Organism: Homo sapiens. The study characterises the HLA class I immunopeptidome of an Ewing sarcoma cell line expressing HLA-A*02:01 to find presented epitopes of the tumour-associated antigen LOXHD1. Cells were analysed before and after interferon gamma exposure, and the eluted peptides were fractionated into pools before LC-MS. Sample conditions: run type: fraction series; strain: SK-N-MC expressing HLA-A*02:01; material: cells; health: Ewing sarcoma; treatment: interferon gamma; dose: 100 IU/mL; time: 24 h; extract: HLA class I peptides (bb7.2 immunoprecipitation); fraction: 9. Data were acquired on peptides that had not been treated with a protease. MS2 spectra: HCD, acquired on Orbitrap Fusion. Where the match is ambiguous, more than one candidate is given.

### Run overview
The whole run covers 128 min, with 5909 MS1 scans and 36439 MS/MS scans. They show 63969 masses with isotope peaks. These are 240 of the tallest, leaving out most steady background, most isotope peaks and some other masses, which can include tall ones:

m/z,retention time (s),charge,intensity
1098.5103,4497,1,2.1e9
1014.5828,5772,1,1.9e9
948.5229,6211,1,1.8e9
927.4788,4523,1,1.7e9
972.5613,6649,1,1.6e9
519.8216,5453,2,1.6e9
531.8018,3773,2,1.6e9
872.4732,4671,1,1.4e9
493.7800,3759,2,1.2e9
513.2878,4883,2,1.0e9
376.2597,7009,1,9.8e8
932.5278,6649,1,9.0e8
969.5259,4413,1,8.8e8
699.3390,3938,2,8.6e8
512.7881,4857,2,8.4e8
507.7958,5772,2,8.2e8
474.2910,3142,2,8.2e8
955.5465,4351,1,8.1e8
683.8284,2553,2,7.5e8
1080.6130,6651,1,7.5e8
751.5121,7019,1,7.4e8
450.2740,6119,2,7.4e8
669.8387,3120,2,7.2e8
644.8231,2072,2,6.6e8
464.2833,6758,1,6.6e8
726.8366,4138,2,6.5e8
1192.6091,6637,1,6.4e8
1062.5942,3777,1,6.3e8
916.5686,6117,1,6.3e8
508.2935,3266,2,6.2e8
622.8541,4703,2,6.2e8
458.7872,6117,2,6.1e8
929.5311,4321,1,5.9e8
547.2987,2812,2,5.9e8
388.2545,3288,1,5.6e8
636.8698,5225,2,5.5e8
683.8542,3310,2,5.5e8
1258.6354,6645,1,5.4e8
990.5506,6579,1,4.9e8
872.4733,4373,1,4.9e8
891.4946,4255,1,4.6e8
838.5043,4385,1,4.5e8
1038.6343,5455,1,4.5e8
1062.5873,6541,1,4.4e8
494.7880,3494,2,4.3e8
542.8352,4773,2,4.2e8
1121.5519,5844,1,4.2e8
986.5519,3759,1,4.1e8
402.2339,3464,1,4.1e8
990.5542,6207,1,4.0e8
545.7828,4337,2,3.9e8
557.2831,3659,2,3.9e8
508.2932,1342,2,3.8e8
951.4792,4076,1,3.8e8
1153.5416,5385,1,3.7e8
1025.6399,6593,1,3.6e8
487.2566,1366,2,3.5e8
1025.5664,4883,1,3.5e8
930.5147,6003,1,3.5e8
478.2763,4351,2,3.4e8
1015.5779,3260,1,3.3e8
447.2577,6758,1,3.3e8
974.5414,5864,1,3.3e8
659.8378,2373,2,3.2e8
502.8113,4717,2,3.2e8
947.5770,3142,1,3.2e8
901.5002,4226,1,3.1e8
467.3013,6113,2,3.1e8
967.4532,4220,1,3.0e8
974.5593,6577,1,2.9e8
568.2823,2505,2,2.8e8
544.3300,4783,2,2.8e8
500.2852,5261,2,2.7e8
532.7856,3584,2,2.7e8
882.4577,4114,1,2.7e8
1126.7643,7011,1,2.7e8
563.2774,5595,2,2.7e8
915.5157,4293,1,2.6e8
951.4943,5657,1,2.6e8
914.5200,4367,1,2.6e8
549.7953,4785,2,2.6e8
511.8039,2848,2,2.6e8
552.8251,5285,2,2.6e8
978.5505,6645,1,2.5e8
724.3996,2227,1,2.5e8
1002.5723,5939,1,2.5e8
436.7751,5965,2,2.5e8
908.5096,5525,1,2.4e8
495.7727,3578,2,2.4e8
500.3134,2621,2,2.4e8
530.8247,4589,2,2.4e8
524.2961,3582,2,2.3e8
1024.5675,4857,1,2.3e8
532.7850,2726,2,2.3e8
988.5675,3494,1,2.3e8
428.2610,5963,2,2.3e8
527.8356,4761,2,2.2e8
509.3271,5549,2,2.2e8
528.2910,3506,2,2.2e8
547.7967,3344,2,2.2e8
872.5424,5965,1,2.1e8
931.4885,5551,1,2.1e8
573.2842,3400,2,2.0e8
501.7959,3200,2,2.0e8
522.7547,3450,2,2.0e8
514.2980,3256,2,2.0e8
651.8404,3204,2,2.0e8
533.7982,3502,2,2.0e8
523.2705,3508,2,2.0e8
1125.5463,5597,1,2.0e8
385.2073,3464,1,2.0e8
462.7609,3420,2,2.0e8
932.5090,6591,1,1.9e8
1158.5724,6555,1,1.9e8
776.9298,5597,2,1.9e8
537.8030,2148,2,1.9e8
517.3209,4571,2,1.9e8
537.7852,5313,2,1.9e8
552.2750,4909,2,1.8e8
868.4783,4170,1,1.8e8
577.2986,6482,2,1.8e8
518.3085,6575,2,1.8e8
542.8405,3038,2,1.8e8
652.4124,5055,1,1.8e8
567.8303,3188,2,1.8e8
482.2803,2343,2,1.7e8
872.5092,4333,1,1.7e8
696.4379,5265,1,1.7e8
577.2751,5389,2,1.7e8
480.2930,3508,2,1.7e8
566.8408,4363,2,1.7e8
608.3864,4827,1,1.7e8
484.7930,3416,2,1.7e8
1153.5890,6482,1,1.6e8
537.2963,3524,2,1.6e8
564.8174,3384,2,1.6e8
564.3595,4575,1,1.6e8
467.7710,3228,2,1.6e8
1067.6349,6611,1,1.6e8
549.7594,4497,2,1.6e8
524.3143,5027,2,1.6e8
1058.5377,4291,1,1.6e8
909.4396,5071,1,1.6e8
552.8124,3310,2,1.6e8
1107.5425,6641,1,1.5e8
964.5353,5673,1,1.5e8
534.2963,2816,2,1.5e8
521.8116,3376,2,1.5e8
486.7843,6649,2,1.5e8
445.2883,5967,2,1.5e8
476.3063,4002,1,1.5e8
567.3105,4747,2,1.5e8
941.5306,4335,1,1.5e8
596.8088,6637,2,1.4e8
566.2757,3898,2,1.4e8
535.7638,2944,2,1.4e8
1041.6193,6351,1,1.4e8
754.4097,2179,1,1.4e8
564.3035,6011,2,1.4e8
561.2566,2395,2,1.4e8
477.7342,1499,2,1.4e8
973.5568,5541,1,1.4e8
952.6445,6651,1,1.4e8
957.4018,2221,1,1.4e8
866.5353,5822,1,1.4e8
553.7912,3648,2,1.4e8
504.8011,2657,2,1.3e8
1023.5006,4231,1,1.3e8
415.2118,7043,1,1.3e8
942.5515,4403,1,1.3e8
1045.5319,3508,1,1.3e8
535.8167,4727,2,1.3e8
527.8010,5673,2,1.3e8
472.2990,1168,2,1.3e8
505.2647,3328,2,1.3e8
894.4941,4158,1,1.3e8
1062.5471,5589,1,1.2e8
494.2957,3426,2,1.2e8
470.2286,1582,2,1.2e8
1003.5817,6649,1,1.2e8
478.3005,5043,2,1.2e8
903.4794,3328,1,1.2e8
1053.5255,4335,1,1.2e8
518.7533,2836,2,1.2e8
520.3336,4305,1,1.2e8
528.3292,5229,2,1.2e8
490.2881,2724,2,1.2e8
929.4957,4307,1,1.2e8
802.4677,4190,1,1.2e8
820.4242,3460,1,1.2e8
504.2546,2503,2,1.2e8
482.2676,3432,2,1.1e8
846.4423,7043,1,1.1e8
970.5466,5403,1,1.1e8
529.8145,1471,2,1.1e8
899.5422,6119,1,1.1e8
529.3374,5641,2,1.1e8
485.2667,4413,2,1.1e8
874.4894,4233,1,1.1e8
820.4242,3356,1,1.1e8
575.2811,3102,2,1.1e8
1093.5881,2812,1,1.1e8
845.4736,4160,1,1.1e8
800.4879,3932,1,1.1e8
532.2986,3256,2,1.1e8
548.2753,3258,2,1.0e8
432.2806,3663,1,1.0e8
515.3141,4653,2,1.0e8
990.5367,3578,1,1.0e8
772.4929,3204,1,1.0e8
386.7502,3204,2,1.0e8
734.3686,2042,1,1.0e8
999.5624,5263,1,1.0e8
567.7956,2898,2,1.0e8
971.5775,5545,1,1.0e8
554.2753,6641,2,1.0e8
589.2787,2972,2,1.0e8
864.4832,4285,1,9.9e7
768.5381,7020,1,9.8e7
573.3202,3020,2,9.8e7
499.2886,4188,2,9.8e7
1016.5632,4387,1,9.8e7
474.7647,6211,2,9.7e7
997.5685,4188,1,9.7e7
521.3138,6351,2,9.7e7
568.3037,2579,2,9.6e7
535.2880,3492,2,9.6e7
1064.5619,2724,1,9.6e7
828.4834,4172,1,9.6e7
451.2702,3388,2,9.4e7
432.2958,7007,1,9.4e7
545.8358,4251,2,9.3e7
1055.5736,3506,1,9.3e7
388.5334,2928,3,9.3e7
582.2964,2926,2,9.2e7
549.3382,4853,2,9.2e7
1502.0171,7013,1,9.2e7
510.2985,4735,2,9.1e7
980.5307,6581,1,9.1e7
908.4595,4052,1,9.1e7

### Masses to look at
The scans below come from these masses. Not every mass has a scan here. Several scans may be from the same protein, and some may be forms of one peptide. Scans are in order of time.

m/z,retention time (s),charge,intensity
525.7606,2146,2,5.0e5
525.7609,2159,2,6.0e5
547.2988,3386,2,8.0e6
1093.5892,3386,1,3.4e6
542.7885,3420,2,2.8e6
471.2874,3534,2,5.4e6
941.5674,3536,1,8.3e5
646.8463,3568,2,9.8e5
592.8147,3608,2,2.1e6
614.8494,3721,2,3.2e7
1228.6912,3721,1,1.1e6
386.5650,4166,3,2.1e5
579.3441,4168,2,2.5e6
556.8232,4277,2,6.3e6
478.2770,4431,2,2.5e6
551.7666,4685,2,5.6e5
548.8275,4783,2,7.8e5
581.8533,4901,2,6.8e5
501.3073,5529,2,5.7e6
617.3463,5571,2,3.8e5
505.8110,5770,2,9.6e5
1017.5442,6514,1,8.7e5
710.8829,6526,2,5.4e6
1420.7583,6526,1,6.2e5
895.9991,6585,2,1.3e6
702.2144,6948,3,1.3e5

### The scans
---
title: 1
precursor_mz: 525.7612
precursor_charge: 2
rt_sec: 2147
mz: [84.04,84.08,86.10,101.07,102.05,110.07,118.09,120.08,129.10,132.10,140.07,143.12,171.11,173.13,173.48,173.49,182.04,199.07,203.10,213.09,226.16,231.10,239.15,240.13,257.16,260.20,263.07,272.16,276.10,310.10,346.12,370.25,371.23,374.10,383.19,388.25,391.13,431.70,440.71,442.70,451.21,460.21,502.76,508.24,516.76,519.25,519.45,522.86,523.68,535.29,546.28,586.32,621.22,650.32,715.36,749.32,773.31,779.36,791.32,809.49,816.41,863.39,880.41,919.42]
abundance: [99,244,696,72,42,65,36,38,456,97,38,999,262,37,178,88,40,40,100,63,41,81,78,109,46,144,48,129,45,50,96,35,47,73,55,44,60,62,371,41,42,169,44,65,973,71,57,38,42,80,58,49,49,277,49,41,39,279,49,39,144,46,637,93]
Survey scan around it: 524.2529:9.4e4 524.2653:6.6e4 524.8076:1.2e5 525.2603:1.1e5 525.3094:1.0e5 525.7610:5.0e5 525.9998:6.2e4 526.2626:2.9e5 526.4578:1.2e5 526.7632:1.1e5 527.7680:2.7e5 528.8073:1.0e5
Best match: GLTEDM(+15.99)QKL
Est. probability: 0.99
Lower-ranked matches: none in contention
Protein: Uncharacterized protein CXorf38 (CXorf38, Q8TB03)
Ion assignments: 132.10 [y1]; 260.20 [y2]; 388.25 [y3]; 535.29 [y4]; 650.32 [y5]; 779.36 [y6]; 880.41 [y7]; 440.71 [y7^2]; 171.11 [b2]; 272.16 [b3]; 791.32 [b7]; 919.42 [b8]; 460.21 [b8^2]; 370.25 [y3-18]; 371.23 [y3-17]; 586.32 [y5-64]; 715.36 [y6-64]; 816.41 [y7-64]; 863.39 [y7-17]; 431.70 [y7-18^2]; 383.19 [b4-18]; 773.31 [b7-18]; 451.21 [b8-18^2]; 143.12 [a2]; 516.76 [parent-18^2]; 203.10 [internal TE-28]; 213.09 [internal TE-18]; 231.10 [internal TE]; 257.16 [internal QK]; 263.07 [internal DM(+15.99)]; 276.10 [internal M(+15.99)Q]; 346.12 [internal TED]; 391.13 [internal DM(+15.99)Q]; 84.04 [immonium E-18]; 84.08 [immonium K-17]; 86.10 [immonium L/I]; 101.07 [immonium Q]; 102.05 [immonium E]

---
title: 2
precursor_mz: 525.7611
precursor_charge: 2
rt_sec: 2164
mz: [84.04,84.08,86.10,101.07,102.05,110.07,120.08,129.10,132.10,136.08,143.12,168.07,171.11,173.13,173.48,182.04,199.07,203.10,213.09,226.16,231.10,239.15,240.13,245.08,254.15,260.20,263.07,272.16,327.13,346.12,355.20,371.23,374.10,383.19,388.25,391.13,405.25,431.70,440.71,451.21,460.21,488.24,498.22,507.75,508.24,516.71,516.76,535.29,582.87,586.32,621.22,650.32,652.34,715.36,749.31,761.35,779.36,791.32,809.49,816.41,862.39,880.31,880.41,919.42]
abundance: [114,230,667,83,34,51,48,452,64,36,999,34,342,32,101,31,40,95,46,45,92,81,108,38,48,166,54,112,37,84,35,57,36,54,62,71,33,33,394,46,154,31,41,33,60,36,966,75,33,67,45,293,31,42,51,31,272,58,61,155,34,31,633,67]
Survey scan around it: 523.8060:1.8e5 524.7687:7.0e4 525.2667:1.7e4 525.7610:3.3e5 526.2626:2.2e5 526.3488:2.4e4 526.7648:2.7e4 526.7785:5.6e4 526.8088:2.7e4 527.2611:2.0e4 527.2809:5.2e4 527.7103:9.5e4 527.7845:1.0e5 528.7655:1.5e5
The same precursor as scan 1 and at about the same time. Shared peaks include that scan's y1, y2, y3, y4, y5, y6, y7 and y7^2.
Best match: GLTEDM(+15.99)QKL
Est. probability: 0.99
Lower-ranked matches: none in contention
Protein: Uncharacterized protein CXorf38 (CXorf38, Q8TB03)
Ion assignments: 132.10 [y1]; 260.20 [y2]; 388.25 [y3]; 535.29 [y4]; 650.32 [y5]; 779.36 [y6]; 880.41 [y7]; 440.71 [y7^2]; 171.11 [b2]; 272.16 [b3]; 791.32 [b7]; 919.42 [b8]; 460.21 [b8^2]; 371.23 [y3-17]; 586.32 [y5-64]; 715.36 [y6-64]; 761.35 [y6-18]; 816.41 [y7-64]; 862.39 [y7-18]; 431.70 [y7-18^2]; 488.24 [y8-18^2]; 254.15 [b3-18]; 383.19 [b4-18]; 498.22 [b5-18]; 451.21 [b8-18^2]; 143.12 [a2]; 516.76 [parent-18^2]; 203.10 [internal TE-28]; 213.09 [internal TE-18]; 231.10 [internal TE]; 245.08 [internal ED]; 263.07 [internal DM(+15.99)]; 346.12 [internal TED]; 391.13 [internal DM(+15.99)Q]; 84.04 [immonium E-18]; 84.08 [immonium K-17]; 86.10 [immonium L/I]; 101.07 [immonium Q]; 102.05 [immonium E]

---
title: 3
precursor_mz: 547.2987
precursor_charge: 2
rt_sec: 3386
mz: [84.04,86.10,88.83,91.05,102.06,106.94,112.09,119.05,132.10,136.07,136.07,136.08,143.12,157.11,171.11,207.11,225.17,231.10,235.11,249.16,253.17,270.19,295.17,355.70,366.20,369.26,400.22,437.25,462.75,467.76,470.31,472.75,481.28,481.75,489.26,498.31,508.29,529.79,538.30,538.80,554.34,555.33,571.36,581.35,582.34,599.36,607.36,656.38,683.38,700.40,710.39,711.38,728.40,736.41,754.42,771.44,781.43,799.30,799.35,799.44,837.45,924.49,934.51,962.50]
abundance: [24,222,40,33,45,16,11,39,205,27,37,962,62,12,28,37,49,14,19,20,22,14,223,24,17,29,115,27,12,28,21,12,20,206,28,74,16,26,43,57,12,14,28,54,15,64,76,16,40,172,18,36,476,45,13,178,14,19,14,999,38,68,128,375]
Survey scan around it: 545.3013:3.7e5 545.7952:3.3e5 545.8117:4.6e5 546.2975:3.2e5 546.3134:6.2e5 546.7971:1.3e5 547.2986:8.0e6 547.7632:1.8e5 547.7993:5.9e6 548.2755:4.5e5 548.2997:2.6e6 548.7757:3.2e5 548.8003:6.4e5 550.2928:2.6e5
Best match: RIVETEAYL
Est. probability: 0.99
Lower-ranked matches: none in contention
Protein: DNA-3-methyladenine glycosylase (MPG, P29372)
Ion assignments: 132.10 [y1]; 295.17 [y2]; 366.20 [y3]; 270.19 [b2]; 369.26 [b3]; 498.31 [b4]; 599.36 [b5]; 728.40 [b6]; 799.44 [b7]; 400.22 [b7^2]; 962.50 [b8]; 481.75 [b8^2]; 253.17 [b2-17]; 481.28 [b4-17]; 581.35 [b5-18]; 710.39 [b6-18]; 711.38 [b6-17]; 355.70 [b6-18^2]; 781.43 [b7-18]; 472.75 [b8-18^2]; 470.31 [a4]; 571.36 [a5]; 700.40 [a6]; 771.44 [a7]; 934.51 [a8]; 538.30 [parent-18^2]; 207.11 [internal AY-28]; 231.10 [internal ET]; 235.11 [internal AY]; 84.04 [immonium E-18]; 86.10 [immonium L/I]; 102.06 [immonium E]; 112.09 [immonium R-17]; 136.08 [immonium Y]; 538.80 [parent-18^2 13C]
Probably mixed in: GLSTEGIYRV, charge 2, m/z 547.80; its peaks: 171.11 [b2]; 437.25 [y3]; 607.36 [y5]; 736.41 [y6]; 837.45 [y7]; 924.49 [y8]

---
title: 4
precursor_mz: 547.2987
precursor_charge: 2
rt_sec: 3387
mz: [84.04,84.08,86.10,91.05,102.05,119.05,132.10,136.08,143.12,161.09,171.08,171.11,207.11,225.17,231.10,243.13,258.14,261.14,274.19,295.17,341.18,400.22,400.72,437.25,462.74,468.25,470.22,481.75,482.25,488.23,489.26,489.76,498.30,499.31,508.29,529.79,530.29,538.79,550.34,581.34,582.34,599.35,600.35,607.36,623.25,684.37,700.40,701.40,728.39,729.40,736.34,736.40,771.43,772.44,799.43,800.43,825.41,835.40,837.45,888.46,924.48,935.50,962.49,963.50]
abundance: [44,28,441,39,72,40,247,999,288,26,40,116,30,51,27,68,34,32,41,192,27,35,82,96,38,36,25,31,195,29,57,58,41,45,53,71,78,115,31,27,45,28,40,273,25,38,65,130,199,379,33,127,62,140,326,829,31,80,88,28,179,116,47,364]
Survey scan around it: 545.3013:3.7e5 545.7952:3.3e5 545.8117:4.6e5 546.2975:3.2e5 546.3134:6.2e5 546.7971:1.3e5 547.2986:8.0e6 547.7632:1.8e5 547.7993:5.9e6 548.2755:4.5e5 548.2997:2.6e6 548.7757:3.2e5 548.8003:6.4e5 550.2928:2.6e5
Same precursor as scan 3 and at about the same time. Recurring here: scan 3's b5, b6, b7, b7^2, b8, b8^2, y1 and y2.
Best match: RIVETEAYL
Est. probability: 0.98
Lower-ranked matches: none in contention
Protein: DNA-3-methyladenine glycosylase (MPG, P29372)
Ion assignments: 132.10 [y1]; 295.17 [y2]; 498.30 [b4]; 599.35 [b5]; 728.39 [b6]; 799.43 [b7]; 400.22 [b7^2]; 962.49 [b8]; 481.75 [b8^2]; 581.34 [b5-18]; 700.40 [a6]; 771.43 [a7]; 84.04 [immonium E-18]; 86.10 [immonium L/I]; 102.05 [immonium E]; 136.08 [immonium Y]
Probably mixed in: GLSTEGIYRV, charge 2, m/z 547.80; its peaks: 171.11 [b2]; 258.14 [b3]; 274.19 [y2]; 437.25 [y3]; 488.23 [b5]; 550.34 [y4]; 607.36 [y5]; 736.40 [y6]; 837.45 [y7]; 924.48 [y8]

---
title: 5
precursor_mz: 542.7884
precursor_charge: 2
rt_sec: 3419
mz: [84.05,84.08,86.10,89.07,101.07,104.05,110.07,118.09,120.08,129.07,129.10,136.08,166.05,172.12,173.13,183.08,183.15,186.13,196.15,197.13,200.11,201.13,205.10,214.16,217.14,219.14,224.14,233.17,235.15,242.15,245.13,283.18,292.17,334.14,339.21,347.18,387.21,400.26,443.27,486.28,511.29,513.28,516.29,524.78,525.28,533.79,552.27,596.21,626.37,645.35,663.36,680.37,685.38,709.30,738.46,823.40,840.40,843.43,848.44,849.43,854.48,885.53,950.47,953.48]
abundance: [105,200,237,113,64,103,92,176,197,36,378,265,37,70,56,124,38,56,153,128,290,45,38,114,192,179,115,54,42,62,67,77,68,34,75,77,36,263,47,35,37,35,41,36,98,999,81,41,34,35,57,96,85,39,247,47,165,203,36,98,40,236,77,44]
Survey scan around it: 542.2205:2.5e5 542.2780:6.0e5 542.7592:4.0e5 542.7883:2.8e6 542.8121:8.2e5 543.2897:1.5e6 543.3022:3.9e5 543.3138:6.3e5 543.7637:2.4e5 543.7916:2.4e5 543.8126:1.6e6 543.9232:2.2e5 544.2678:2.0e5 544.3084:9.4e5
Best match: QLYKFGETV
Est. probability: 0.99
Lower-ranked matches: none in contention
Protein: Diphthine methyl ester synthase (DPH5, Q9H2P9)
Ion assignments: 118.09 [y1]; 219.14 [y2]; 552.27 [y5]; 680.37 [y6]; 843.43 [y7]; 242.15 [b2]; 201.13 [y2-18]; 224.14 [b2-18]; 387.21 [b3-18]; 516.29 [b4-17]; 663.36 [b5-17]; 848.44 [b7-18]; 849.43 [b7-17]; 950.47 [b8-17]; 101.07 [a1]; 214.16 [a2]; 533.79 [parent-18^2]; 205.10 [internal FG]; 292.17 [internal YK]; 334.14 [internal FGE]; 84.05 [immonium E-18]; 84.08 [immonium K-17]; 86.10 [immonium L/I]; 120.08 [immonium F]; 136.08 [immonium Y]

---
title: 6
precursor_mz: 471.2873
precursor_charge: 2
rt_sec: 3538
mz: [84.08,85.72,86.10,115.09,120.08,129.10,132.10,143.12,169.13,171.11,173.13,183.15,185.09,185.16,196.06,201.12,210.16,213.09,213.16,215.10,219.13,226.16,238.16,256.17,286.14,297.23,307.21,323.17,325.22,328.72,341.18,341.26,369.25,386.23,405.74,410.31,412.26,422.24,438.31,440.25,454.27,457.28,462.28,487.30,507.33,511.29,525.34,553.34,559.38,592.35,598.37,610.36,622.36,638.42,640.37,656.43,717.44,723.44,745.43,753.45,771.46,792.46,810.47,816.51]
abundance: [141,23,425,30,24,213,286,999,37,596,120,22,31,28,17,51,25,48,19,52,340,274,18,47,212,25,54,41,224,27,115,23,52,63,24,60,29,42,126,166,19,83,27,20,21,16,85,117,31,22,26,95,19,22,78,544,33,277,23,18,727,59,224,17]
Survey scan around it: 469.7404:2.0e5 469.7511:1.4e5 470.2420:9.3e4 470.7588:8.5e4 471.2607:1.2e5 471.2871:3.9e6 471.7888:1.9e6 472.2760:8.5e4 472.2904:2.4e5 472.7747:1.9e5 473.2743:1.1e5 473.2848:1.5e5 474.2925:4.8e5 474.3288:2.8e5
Best match: AVDPKVISI
Est. probability: 0.99
Lower-ranked matches: none in contention
Protein: Apoptosis facilitator Bcl-2-like protein 14 (BCL2L14, Q9BZR8)
Ion assignments: 132.10 [y1]; 219.13 [y2]; 559.38 [y5]; 656.43 [y6]; 328.72 [y6^2]; 771.46 [y7]; 386.23 [y7^2]; 171.11 [b2]; 286.14 [b3]; 511.29 [b5]; 610.36 [b6]; 723.44 [b7]; 810.47 [b8]; 405.74 [b8^2]; 201.12 [y2-18]; 638.42 [y6-18]; 753.45 [y7-18]; 592.35 [b6-18]; 792.46 [b8-18]; 143.12 [a2]; 462.28 [parent-18^2]; 185.09 [internal DP-28]; 185.16 [internal VI-28]; 213.09 [internal DP]; 213.16 [internal VI]; 215.10 [internal VD]; 226.16 [internal PK]; 325.22 [internal PKV]; 341.18 [internal DPK]; 341.26 [internal KVI]; 438.31 [internal PKVI]; 440.25 [internal VDPK]; 525.34 [internal PKVIS]; 84.08 [immonium K-17]; 86.10 [immonium L/I]

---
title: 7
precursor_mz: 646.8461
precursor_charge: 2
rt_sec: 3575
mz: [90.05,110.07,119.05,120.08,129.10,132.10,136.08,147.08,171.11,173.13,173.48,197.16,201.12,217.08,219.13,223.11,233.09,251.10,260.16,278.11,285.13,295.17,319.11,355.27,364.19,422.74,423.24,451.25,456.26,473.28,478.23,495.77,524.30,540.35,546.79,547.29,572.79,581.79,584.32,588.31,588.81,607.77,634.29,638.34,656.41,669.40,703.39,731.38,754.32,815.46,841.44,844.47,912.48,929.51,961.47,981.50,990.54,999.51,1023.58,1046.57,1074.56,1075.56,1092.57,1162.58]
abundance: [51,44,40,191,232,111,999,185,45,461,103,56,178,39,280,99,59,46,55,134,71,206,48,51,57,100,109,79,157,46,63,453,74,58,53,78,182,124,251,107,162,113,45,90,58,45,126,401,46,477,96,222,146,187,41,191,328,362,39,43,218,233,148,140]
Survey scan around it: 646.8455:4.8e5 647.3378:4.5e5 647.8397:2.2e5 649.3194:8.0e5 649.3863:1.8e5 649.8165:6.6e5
Best match: SIYNPERTITV
Est. probability: 0.99
Lower-ranked matches: none in contention
Protein: Insulin-like growth factor 2 mRNA-binding protein 2 (IGF2BP2, Q9Y6M1)
Ion assignments: 219.13 [y2]; 815.46 [y7]; 929.51 [y8]; 1092.57 [y9]; 546.79 [y9^2]; 201.12 [b2]; 364.19 [b3]; 478.23 [b4]; 961.47 [b8]; 1074.56 [b9]; 588.31 [b10^2]; 912.48 [y8-17]; 456.26 [y8-18^2]; 173.13 [a2]; 1046.57 [a9]; 638.34 [parent-17^2]; 278.11 [internal YN]; 136.08 [immonium Y]; 1075.56 [b9 13C]
Probably mixed in: KILGQEGDASYL, charge 2, m/z 647.34; its peaks: 132.10 [y1]; 295.17 [y2]; 355.27 [b3]; 540.35 [b5]; 669.40 [b6]; 754.32 [y7]; 841.44 [b8]; 999.51 [b10]; 1162.58 [b11]

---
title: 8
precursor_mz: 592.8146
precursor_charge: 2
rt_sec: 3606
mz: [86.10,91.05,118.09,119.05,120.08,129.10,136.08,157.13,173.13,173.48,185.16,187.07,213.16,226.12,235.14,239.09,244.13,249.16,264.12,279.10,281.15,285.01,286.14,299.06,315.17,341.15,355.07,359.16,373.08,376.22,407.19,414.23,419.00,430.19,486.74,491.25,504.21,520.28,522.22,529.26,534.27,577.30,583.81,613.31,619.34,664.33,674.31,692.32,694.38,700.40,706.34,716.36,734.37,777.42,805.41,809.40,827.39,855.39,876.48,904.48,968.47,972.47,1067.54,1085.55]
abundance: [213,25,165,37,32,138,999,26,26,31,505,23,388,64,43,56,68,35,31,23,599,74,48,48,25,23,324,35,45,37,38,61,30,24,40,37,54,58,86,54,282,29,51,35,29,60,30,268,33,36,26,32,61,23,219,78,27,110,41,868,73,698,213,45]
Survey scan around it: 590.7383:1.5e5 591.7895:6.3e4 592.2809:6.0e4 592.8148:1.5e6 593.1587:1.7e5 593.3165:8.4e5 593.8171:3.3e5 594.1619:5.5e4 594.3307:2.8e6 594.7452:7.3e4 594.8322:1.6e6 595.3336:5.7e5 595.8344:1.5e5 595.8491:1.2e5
Best match: VLYDKDAVYV
Est. probability: 0.99
Lower-ranked matches: none in contention
Protein: Ribosome biogenesis protein BMS1 homolog (BMS1, Q14692)
Ion assignments: 118.09 [y1]; 281.15 [y2]; 694.38 [y6]; 809.40 [y7]; 972.47 [y8]; 486.74 [y8^2]; 1085.55 [y9]; 213.16 [b2]; 376.22 [b3]; 491.25 [b4]; 619.34 [b5]; 734.37 [b6]; 805.41 [b7]; 904.48 [b8]; 1067.54 [b9]; 534.27 [b9^2]; 716.36 [b6-18]; 185.16 [a2]; 777.42 [a7]; 876.48 [a8]; 583.81 [parent-18^2]; 187.07 [internal DA]; 244.13 [internal DK]; 279.10 [internal YD]; 286.14 [internal DAV]; 315.17 [internal KDA]; 359.16 [internal DKD]; 407.19 [internal YDK]; 414.23 [internal KDAV]; 430.19 [internal DKDA]; 520.28 [internal LYDK]; 522.22 [internal YDKD]; 86.10 [immonium L/I]; 136.08 [immonium Y]

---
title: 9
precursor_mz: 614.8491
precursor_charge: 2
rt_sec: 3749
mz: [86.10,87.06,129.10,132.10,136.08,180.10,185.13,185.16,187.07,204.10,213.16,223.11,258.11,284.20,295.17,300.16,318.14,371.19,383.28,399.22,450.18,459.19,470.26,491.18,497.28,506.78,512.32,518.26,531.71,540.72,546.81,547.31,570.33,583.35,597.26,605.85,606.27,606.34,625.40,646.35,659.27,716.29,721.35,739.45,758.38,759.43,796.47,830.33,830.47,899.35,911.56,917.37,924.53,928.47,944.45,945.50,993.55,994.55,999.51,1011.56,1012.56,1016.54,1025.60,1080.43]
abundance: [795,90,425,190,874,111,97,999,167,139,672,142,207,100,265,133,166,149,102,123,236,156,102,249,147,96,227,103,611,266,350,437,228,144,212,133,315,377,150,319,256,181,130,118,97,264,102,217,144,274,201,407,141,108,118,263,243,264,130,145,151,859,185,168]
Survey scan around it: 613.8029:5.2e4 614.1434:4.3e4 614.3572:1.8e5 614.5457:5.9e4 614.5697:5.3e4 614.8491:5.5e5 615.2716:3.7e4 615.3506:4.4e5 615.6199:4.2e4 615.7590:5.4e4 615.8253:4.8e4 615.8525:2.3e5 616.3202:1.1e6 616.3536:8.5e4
Best match: VLADALKSINNA
Est. probability: 0.99
Lower-ranked matches: none in contention
Protein: Small ribosomal subunit protein uS8 (RPS15A, P62244)
Ion assignments: 204.10 [y2]; 318.14 [y3]; 518.26 [y5]; 646.35 [y6]; 759.43 [y7]; 830.47 [y8]; 945.50 [y9]; 1016.54 [y10]; 213.16 [b2]; 284.20 [b3]; 399.22 [b4]; 470.26 [b5]; 583.35 [b6]; 911.56 [b9]; 1025.60 [b10]; 570.33 [b11^2]; 187.07 [y2-17]; 928.47 [y9-17]; 999.51 [y10-17]; 185.16 [a2]; 605.85 [parent-18^2]; 606.34 [parent-17^2]; 185.13 [internal LA]; 258.11 [internal ADA]; 300.16 [internal LAD]; 371.19 [internal LADA]; 86.10 [immonium L/I]; 87.06 [immonium N]

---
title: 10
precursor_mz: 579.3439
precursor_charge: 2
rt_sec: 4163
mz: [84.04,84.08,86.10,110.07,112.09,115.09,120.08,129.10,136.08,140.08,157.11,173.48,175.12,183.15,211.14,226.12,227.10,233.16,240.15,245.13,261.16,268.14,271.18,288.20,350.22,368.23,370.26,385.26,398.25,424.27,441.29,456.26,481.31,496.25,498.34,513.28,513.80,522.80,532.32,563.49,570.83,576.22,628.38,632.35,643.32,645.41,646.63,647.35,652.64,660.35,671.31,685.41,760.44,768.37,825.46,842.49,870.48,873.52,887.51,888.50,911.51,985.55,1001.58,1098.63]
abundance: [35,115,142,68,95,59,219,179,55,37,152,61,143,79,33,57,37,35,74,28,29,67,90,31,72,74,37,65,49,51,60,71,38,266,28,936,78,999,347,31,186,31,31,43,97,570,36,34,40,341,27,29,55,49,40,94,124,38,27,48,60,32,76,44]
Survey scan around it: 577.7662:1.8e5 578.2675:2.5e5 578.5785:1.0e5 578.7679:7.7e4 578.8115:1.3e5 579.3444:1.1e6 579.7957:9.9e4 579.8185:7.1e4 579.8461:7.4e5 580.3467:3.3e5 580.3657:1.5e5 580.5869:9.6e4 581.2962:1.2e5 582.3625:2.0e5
Best match: RQIDFPLRI
Est. probability: 0.99
Lower-ranked matches: none in contention
Protein: Insulin-like growth factor 2 mRNA-binding protein 2 (IGF2BP2, Q9Y6M1)
Ion assignments: 288.20 [y2]; 498.34 [y4]; 645.41 [y5]; 760.44 [y6]; 873.52 [y7]; 1001.58 [y8]; 398.25 [b3]; 513.28 [b4]; 660.35 [b5]; 870.48 [b7]; 513.80 [b8^2]; 271.18 [y2-17]; 481.31 [y4-17]; 628.38 [y5-17]; 268.14 [b2-17]; 496.25 [b4-17]; 643.32 [b5-17]; 370.26 [a3]; 632.35 [a5]; 842.49 [a7]; 570.83 [parent-17^2]; 183.15 [internal PL-28]; 211.14 [internal PL]; 245.13 [internal FP]; 84.04 [immonium Q-17]; 86.10 [immonium L/I]; 112.09 [immonium R-17]; 120.08 [immonium F]

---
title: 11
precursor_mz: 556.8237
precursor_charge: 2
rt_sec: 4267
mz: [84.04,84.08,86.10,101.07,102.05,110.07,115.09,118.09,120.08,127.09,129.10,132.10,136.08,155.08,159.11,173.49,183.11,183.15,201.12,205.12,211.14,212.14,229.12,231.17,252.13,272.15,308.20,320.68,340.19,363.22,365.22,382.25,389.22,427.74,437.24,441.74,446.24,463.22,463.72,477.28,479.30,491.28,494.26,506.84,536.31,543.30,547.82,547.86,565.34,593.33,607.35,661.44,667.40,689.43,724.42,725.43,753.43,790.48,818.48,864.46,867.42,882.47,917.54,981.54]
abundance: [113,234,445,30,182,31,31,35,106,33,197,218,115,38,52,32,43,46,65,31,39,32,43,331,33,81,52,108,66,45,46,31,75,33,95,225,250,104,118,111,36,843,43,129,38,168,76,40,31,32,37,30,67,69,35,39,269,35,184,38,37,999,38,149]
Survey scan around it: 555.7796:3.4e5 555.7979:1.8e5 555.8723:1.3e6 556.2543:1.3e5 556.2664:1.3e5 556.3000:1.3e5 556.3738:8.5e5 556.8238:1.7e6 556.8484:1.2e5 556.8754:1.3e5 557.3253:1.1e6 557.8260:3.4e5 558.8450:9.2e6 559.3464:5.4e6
Best match: KM(+15.99)LGPPLEVL
Est. probability: 0.99
Lower-ranked matches: none in contention
Protein: Serine/threonine-protein kinase greatwall (MASTL, Q96GX5)
Ion assignments: 132.10 [y1]; 231.17 [y2]; 667.40 [y6]; 724.42 [y7]; 389.22 [b3]; 446.24 [b4]; 543.30 [b5]; 272.15 [b5^2]; 320.68 [b6^2]; 753.43 [b7]; 882.47 [b8]; 441.74 [b8^2]; 981.54 [b9]; 491.28 [b9^2]; 212.14 [b2-64]; 382.25 [b4-64]; 479.30 [b5-64]; 689.43 [b7-64]; 818.48 [b8-64]; 864.46 [b8-18]; 917.54 [b9-64]; 725.43 [a7]; 547.82 [parent-18^2]; 127.09 [internal GP-28]; 155.08 [internal GP]; 183.15 [internal PL-28]; 201.12 [internal EV-28]; 211.14 [internal PL]; 229.12 [internal EV]; 252.13 [internal GPP]; 308.20 [internal PPL]; 340.19 [internal PLE]; 365.22 [internal LGPP]; 437.24 [internal PPLE]; 536.31 [internal PPLEV]; 84.04 [immonium E-18]; 84.08 [immonium K-17]; 86.10 [immonium L/I]; 102.05 [immonium E]

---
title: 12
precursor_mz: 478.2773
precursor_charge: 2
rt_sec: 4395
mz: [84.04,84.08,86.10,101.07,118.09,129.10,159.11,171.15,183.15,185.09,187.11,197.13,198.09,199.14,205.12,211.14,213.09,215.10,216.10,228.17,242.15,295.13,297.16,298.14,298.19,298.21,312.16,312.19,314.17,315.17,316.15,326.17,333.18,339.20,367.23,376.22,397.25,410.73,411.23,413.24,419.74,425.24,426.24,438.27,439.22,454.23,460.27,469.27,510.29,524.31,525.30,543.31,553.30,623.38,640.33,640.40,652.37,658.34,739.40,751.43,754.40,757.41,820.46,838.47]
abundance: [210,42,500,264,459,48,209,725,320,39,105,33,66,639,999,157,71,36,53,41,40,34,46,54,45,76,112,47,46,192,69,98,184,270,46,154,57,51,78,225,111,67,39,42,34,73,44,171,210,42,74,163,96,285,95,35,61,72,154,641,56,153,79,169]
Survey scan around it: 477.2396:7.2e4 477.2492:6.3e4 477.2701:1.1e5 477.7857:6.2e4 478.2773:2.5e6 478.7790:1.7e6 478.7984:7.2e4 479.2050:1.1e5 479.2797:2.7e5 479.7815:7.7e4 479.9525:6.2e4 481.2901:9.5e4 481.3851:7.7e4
Best match: VVVDPIQSV
Est. probability: 0.99
Lower-ranked matches: none in contention
Protein: 26S proteasome non-ATPase regulatory subunit 14 (PSMD14, O00487)
Ion assignments: 118.09 [y1]; 205.12 [y2]; 333.18 [y3]; 543.31 [y5]; 658.34 [y6]; 757.41 [y7]; 199.14 [b2]; 298.21 [b3]; 413.24 [b4]; 510.29 [b5]; 623.38 [b6]; 751.43 [b7]; 838.47 [b8]; 187.11 [y2-18]; 315.17 [y3-18]; 316.15 [y3-17]; 525.30 [y5-18]; 640.33 [y6-18]; 739.40 [y7-18]; 820.46 [b8-18]; 171.15 [a2]; 469.27 [parent-18^2]; 183.15 [internal PI-28]; 185.09 [internal DP-28]; 198.09 [internal QS-18]; 211.14 [internal PI]; 213.09 [internal DP]; 215.10 [internal VD]; 216.10 [internal QS]; 242.15 [internal IQ]; 312.16 [internal VDP]; 314.17 [internal VVD]; 326.17 [internal DPI]; 339.20 [internal PIQ]; 411.23 [internal VVDP]; 425.24 [internal VDPI]; 426.24 [internal PIQS]; 454.23 [internal DPIQ]; 84.04 [immonium Q-17]; 86.10 [immonium L/I]; 101.07 [immonium Q]

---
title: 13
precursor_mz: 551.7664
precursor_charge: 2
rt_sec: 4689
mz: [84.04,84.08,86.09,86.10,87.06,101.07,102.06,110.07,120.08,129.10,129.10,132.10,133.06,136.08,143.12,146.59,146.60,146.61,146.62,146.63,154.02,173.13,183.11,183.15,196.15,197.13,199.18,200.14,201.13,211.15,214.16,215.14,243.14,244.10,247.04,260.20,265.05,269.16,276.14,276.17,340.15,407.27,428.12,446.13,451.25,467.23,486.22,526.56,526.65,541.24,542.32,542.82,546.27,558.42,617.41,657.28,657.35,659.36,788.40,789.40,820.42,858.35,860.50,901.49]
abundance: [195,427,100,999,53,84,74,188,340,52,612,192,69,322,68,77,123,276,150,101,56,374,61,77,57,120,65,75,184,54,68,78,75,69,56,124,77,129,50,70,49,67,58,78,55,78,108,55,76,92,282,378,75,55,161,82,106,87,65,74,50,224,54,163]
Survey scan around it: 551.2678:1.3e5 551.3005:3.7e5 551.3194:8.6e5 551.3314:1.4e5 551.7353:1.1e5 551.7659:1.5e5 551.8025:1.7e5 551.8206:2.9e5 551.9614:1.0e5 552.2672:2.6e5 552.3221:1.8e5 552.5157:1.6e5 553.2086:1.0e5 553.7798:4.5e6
Best match: FQM(+15.99)AYSNLL
Est. probability: 0.30
Lower-ranked matches: none in contention
Protein: Signal recognition particle 14 kDa protein (SRP14, P37108), if the peptide is right
Ion assignments: 132.10 [y1]; 276.14 [b2]; 657.28 [b5]; 858.35 [b7]; 84.04 [immonium Q-17]; 86.10 [immonium L/I]; 87.06 [immonium N]; 101.07 [immonium Q]; 120.08 [immonium F]; 136.08 [immonium Y]

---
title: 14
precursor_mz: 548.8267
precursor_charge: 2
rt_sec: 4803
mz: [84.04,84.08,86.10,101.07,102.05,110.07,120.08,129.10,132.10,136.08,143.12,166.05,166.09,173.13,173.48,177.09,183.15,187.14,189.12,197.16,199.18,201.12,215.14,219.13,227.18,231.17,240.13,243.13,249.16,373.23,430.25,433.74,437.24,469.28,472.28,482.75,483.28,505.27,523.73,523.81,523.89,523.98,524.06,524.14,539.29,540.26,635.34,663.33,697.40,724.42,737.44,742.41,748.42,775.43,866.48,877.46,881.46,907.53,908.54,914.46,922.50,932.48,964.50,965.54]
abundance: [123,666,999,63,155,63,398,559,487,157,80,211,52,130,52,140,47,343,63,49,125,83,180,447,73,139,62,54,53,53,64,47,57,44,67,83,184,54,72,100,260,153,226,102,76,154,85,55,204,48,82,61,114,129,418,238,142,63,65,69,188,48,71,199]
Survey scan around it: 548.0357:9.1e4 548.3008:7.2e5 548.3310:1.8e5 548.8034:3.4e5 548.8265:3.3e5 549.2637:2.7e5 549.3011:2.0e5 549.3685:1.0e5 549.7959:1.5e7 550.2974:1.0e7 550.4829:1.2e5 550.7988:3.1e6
Against scan 11, this peptide measures about 15.99 Da lighter. The peaks in common include that scan's y1, y2 and y7. Shifted by that mass, divided by the ion's charge: scan 11's b3 to 373.23, b4 to 430.25, b7 to 737.44, b8 to 866.48, b8^2 to 433.74.
Best match: KMLGPPLEVL
Est. probability: 0.99
Lower-ranked matches: none in contention
Protein: Serine/threonine-protein kinase greatwall (MASTL, Q96GX5)
Ion assignments: 132.10 [y1]; 231.17 [y2]; 724.42 [y7]; 373.23 [b3]; 430.25 [b4]; 737.44 [b7]; 866.48 [b8]; 433.74 [b8^2]; 965.54 [b9]; 483.28 [b9^2]; 437.24 [internal PPLE]; 84.04 [immonium E-18]; 84.08 [immonium K-17]; 86.10 [immonium L/I]; 102.05 [immonium E]
Probably mixed in: TLKEYLESL, charge 2, m/z 548.30; its peaks: 215.14 [b2]; 219.13 [y2]; 472.28 [b4]; 635.34 [b5]; 748.42 [b6]; 877.46 [b7]; 881.46 [y7]; 964.50 [b8]

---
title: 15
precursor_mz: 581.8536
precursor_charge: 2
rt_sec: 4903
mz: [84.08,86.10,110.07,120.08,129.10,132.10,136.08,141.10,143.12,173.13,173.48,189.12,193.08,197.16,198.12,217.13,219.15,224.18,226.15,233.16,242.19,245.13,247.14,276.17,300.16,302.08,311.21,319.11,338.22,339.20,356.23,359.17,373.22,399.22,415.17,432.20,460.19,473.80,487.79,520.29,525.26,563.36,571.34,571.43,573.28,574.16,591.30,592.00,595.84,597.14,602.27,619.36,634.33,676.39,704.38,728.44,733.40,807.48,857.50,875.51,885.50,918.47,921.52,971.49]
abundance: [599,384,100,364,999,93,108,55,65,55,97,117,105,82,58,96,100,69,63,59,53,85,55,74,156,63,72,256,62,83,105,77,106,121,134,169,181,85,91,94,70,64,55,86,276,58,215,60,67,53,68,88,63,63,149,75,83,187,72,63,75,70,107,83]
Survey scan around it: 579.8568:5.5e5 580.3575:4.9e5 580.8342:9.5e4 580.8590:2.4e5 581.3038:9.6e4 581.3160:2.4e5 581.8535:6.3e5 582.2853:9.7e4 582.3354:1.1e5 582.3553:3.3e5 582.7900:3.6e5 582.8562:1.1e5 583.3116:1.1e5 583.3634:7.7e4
Best match: KLNPFKFVGL
Est. probability: 0.99
Lower-ranked matches: none in contention
Protein: Snurportin-1 (SNUPN, O95149)
Ion assignments: 132.10 [y1]; 189.12 [y2]; 563.36 [y5]; 807.48 [y7]; 921.52 [y8]; 242.19 [b2]; 356.23 [b3]; 728.44 [b6]; 875.51 [b7]; 487.79 [b8^2]; 224.18 [b2-18]; 338.22 [b3-18]; 339.20 [b3-17]; 857.50 [b7-18]; 359.17 [internal NPF]; 373.22 [internal PFK]; 520.29 [internal PFKF]; 619.36 [internal PFKFV]; 676.39 [internal PFKFVG]; 84.08 [immonium K-17]; 86.10 [immonium L/I]; 120.08 [immonium F]

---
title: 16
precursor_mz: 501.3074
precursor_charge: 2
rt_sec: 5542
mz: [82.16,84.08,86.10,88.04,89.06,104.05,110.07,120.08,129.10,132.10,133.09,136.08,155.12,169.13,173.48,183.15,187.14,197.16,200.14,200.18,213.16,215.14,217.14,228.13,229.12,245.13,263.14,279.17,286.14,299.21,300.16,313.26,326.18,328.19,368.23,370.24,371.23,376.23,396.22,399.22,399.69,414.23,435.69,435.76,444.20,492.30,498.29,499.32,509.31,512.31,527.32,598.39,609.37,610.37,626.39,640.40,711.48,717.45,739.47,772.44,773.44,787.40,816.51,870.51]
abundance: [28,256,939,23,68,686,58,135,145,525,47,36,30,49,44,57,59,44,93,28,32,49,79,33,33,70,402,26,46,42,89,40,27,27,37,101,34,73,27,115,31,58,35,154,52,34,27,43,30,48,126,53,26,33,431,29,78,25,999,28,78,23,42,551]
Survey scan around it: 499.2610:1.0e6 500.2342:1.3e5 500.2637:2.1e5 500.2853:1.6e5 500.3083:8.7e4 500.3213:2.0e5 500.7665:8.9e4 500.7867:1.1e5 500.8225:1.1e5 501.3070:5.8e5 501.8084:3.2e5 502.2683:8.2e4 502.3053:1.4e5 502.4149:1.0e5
Best match: KVADLVLML
Est. probability: 0.99
Lower-ranked matches: none in contention
Protein: Ribosome biogenesis protein BMS1 homolog (BMS1, Q14692) (or a close relative)
Ion assignments: 132.10 [y1]; 263.14 [y2]; 376.23 [y3]; 299.21 [b3]; 414.23 [b4]; 527.32 [b5]; 626.39 [b6]; 739.47 [b7]; 370.24 [b7^2]; 870.51 [b8]; 435.76 [b8^2]; 245.13 [y2-18]; 396.22 [b4-18]; 509.31 [b5-18]; 200.18 [a2]; 499.32 [a5]; 598.39 [a6]; 711.48 [a7]; 492.30 [parent-18^2]; 213.16 [internal LV]; 229.12 [internal DL]; 286.14 [internal VAD]; 300.16 [internal ADL]; 328.19 [internal DLV]; 399.22 [internal VADL]; 84.08 [immonium K-17]; 86.10 [immonium L/I]; 88.04 [immonium D]; 104.05 [immonium M]

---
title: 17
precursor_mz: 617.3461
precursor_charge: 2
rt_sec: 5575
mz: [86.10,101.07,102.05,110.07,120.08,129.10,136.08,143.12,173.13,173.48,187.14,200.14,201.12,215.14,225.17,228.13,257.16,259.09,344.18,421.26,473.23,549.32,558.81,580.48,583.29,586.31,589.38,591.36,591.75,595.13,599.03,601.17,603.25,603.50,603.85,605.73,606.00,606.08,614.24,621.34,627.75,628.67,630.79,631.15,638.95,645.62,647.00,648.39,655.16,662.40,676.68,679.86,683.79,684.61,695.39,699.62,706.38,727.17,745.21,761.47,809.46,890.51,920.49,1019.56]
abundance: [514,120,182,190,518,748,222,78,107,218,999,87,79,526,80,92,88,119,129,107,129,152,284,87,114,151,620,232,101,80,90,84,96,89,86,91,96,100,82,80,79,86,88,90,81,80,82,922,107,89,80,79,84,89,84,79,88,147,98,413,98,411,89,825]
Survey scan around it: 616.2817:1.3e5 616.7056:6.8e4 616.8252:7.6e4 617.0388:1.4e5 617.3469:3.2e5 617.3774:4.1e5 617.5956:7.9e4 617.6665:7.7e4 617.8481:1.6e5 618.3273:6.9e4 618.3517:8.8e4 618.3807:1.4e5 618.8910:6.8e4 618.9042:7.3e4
Best match: TLEELGGLFRV
Est. probability: 0.99
Lower-ranked matches: none in contention
Protein: Ribosome biogenesis protein BMS1 homolog (BMS1, Q14692)
Ion assignments: 421.26 [y3]; 591.36 [y5]; 648.39 [y6]; 761.47 [y7]; 890.51 [y8]; 1019.56 [y9]; 215.14 [b2]; 344.18 [b3]; 473.23 [b4]; 586.31 [b5]; 558.81 [b10^2]; 257.16 [y2-17]; 187.14 [a2]; 228.13 [internal LGG]; 259.09 [internal EE]; 86.10 [immonium L/I]; 102.05 [immonium E]; 120.08 [immonium F]

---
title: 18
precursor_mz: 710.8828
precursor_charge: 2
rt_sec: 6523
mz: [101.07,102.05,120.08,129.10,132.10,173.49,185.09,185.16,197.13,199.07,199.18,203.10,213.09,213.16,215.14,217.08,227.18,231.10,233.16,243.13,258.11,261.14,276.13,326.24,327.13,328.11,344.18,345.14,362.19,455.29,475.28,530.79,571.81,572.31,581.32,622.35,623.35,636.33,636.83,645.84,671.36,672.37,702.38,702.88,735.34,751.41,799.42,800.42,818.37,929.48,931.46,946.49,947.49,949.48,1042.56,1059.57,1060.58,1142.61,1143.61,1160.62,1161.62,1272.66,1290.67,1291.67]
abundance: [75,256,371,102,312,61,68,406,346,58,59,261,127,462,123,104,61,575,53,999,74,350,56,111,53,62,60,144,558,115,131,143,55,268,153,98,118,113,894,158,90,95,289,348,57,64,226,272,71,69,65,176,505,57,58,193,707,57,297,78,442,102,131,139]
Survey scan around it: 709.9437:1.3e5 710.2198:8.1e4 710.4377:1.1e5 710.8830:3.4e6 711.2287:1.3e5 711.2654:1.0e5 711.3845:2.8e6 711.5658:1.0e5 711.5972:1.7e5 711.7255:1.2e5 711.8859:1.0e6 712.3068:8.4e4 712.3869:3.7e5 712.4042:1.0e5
Best match: VLLESEQFLTEL
Est. probability: 0.99
Lower-ranked matches: none in contention
Protein: Signal recognition particle 14 kDa protein (SRP14, P37108)
Ion assignments: 132.10 [y1]; 261.14 [y2]; 362.19 [y3]; 475.28 [y4]; 622.35 [y5]; 213.16 [b2]; 326.24 [b3]; 455.29 [b4]; 671.36 [b6]; 799.42 [b7]; 946.49 [b8]; 1059.57 [b9]; 1160.62 [b10]; 243.13 [y2-18]; 344.18 [y3-18]; 1142.61 [b10-18]; 185.16 [a2]; 197.13 [internal LT-18]; 199.07 [internal ES-18]; 199.18 [internal LL-28]; 203.10 [internal TE-28]; 213.09 [internal TE-18]; 215.14 [internal LT]; 217.08 [internal ES]; 227.18 [internal LL]; 231.10 [internal TE]; 258.11 [internal EQ]; 276.13 [internal QF]; 327.13 [internal SEQ-18]; 345.14 [internal SEQ]; 101.07 [immonium Q]; 102.05 [immonium E]; 120.08 [immonium F]

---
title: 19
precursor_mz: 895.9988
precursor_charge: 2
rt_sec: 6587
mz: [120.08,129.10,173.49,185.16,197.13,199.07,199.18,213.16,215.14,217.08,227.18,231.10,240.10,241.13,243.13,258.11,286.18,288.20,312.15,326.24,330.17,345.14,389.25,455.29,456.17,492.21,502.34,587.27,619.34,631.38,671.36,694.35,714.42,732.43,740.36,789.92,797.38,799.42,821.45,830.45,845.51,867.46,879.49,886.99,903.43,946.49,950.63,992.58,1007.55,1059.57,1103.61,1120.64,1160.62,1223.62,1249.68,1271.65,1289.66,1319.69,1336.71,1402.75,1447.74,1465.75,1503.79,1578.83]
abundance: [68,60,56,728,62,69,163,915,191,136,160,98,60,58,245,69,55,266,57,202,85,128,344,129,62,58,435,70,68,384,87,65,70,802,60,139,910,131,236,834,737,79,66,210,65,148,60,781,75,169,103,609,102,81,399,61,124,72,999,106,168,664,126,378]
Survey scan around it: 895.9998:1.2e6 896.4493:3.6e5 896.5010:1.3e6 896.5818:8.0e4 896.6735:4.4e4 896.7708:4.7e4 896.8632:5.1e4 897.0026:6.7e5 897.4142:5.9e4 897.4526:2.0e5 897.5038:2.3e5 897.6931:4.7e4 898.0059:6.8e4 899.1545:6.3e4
Compared with scan 18, the neutral mass is about 370.23 Da heavier. The peaks in common include scan 18's b2, b3, b4, b6, b7, b8, b9 and b10. Moved by the same mass: that scan's y1 to 502.34 (y4 here), y2 to 631.38 (y5 here), y3 to 732.43 (y6 here), y4 to 845.51 (y7 here), y5 to 992.58 (y8 here).
Best match: VLLESEQFLTELTRL
Est. probability: 0.99
Lower-ranked matches: none in contention
Protein: Signal recognition particle 14 kDa protein (SRP14, P37108)
Ion assignments: 288.20 [y2]; 389.25 [y3]; 502.34 [y4]; 631.38 [y5]; 732.43 [y6]; 845.51 [y7]; 992.58 [y8]; 1120.64 [y9]; 1249.68 [y10]; 1336.71 [y11]; 1465.75 [y12]; 1578.83 [y13]; 789.92 [y13^2]; 213.16 [b2]; 326.24 [b3]; 455.29 [b4]; 671.36 [b6]; 799.42 [b7]; 946.49 [b8]; 1059.57 [b9]; 1160.62 [b10]; 1289.66 [b11]; 1402.75 [b12]; 1503.79 [b13]; 830.45 [b14^2]; 714.42 [y6-18]; 1103.61 [y9-17]; 1319.69 [y11-17]; 1447.74 [y12-18]; 1271.65 [b11-18]; 821.45 [b14-18^2]; 185.16 [a2]; 886.99 [parent-18^2]; 197.13 [internal LT-18]; 199.07 [internal ES-18]; 199.18 [internal LL-28]; 215.14 [internal LT]; 217.08 [internal ES]; 227.18 [internal LL]; 231.10 [internal TE]; 240.10 [internal EQ-18]; 243.13 [internal LE]; 258.11 [internal EQ]; 312.15 [internal LES-18]; 330.17 [internal LES]; 345.14 [internal SEQ]; 492.21 [internal SEQF]; 120.08 [immonium F]

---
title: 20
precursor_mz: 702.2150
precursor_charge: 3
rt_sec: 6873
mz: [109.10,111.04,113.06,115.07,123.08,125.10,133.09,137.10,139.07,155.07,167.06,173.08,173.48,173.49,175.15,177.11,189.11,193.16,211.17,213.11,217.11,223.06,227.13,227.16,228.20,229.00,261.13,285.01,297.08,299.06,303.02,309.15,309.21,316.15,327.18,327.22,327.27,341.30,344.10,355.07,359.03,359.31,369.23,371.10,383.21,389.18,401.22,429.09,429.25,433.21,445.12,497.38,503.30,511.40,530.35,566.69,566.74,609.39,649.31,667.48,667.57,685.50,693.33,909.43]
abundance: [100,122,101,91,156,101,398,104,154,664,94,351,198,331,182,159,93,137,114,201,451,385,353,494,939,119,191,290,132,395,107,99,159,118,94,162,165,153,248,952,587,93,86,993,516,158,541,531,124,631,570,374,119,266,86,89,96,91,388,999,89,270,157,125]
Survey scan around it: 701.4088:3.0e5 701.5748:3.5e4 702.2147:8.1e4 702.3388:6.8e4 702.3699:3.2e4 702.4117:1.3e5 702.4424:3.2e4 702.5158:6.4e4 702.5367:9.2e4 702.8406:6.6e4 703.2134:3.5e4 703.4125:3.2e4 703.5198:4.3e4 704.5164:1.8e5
Best match: unidentified

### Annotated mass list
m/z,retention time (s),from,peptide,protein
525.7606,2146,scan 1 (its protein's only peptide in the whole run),GLTEDM(+15.99)QKL,CXorf38 (rests on one peptide)
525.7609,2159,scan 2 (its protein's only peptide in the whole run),GLTEDM(+15.99)QKL,CXorf38 (rests on one peptide)
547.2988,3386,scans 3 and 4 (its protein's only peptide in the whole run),RIVETEAYL,MPG (rests on one peptide)
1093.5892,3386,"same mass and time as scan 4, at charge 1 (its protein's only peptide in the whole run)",RIVETEAYL,MPG (rests on one peptide)
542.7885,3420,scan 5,QLYKFGETV,DPH5
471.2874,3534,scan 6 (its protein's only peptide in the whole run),AVDPKVISI,BCL2L14 (rests on one peptide)
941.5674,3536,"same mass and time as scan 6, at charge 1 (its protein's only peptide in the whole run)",AVDPKVISI,BCL2L14 (rests on one peptide)
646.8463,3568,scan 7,SIYNPERTITV,IGF2BP2
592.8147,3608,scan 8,VLYDKDAVYV,BMS1
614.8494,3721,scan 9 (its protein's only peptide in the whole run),VLADALKSINNA,RPS15A (rests on one peptide)
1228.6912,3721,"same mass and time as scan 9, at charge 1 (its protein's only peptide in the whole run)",VLADALKSINNA,RPS15A (rests on one peptide)
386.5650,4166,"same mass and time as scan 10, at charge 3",RQIDFPLRI,IGF2BP2
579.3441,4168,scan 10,RQIDFPLRI,IGF2BP2
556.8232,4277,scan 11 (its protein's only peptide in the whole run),KM(+15.99)LGPPLEVL,MASTL (rests on one peptide)
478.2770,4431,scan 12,VVVDPIQSV,PSMD14
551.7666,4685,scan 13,FQM(+15.99)AYSNLL (only a guess),"SRP14, if the peptide is right"
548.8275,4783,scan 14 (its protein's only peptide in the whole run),KMLGPPLEVL,MASTL (rests on one peptide)
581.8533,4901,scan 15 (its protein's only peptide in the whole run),KLNPFKFVGL,SNUPN (rests on one peptide)
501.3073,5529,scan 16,KVADLVLML,BMS1 (or a close relative)
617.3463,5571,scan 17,TLEELGGLFRV,BMS1
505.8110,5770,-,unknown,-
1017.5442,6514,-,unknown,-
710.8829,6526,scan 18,VLLESEQFLTEL,SRP14
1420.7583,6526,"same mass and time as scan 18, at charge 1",VLLESEQFLTEL,SRP14
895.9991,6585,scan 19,VLLESEQFLTELTRL,SRP14
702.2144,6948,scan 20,unknown,-

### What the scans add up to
- Scans 7 and 10: 2 peptides of Insulin-like growth factor 2 mRNA-binding protein 2 (IGF2BP2, Q9Y6M1). These scans cover residues 190-198 and 317-327 of its 599 residues.
- Scans 8, 16 and 17: 3 peptides of Ribosome biogenesis protein BMS1 homolog (BMS1, Q14692). These scans cover residues 145-153, 345-354 and 708-718 of its 1282 residues. 1 of the peptides could also come from a close relative.
- Scans 18 and 19: 2 peptides of Signal recognition particle 14 kDa protein (SRP14, P37108). These scans cover residues 2-16 of its 136 residues. Scan 13 may belong here too.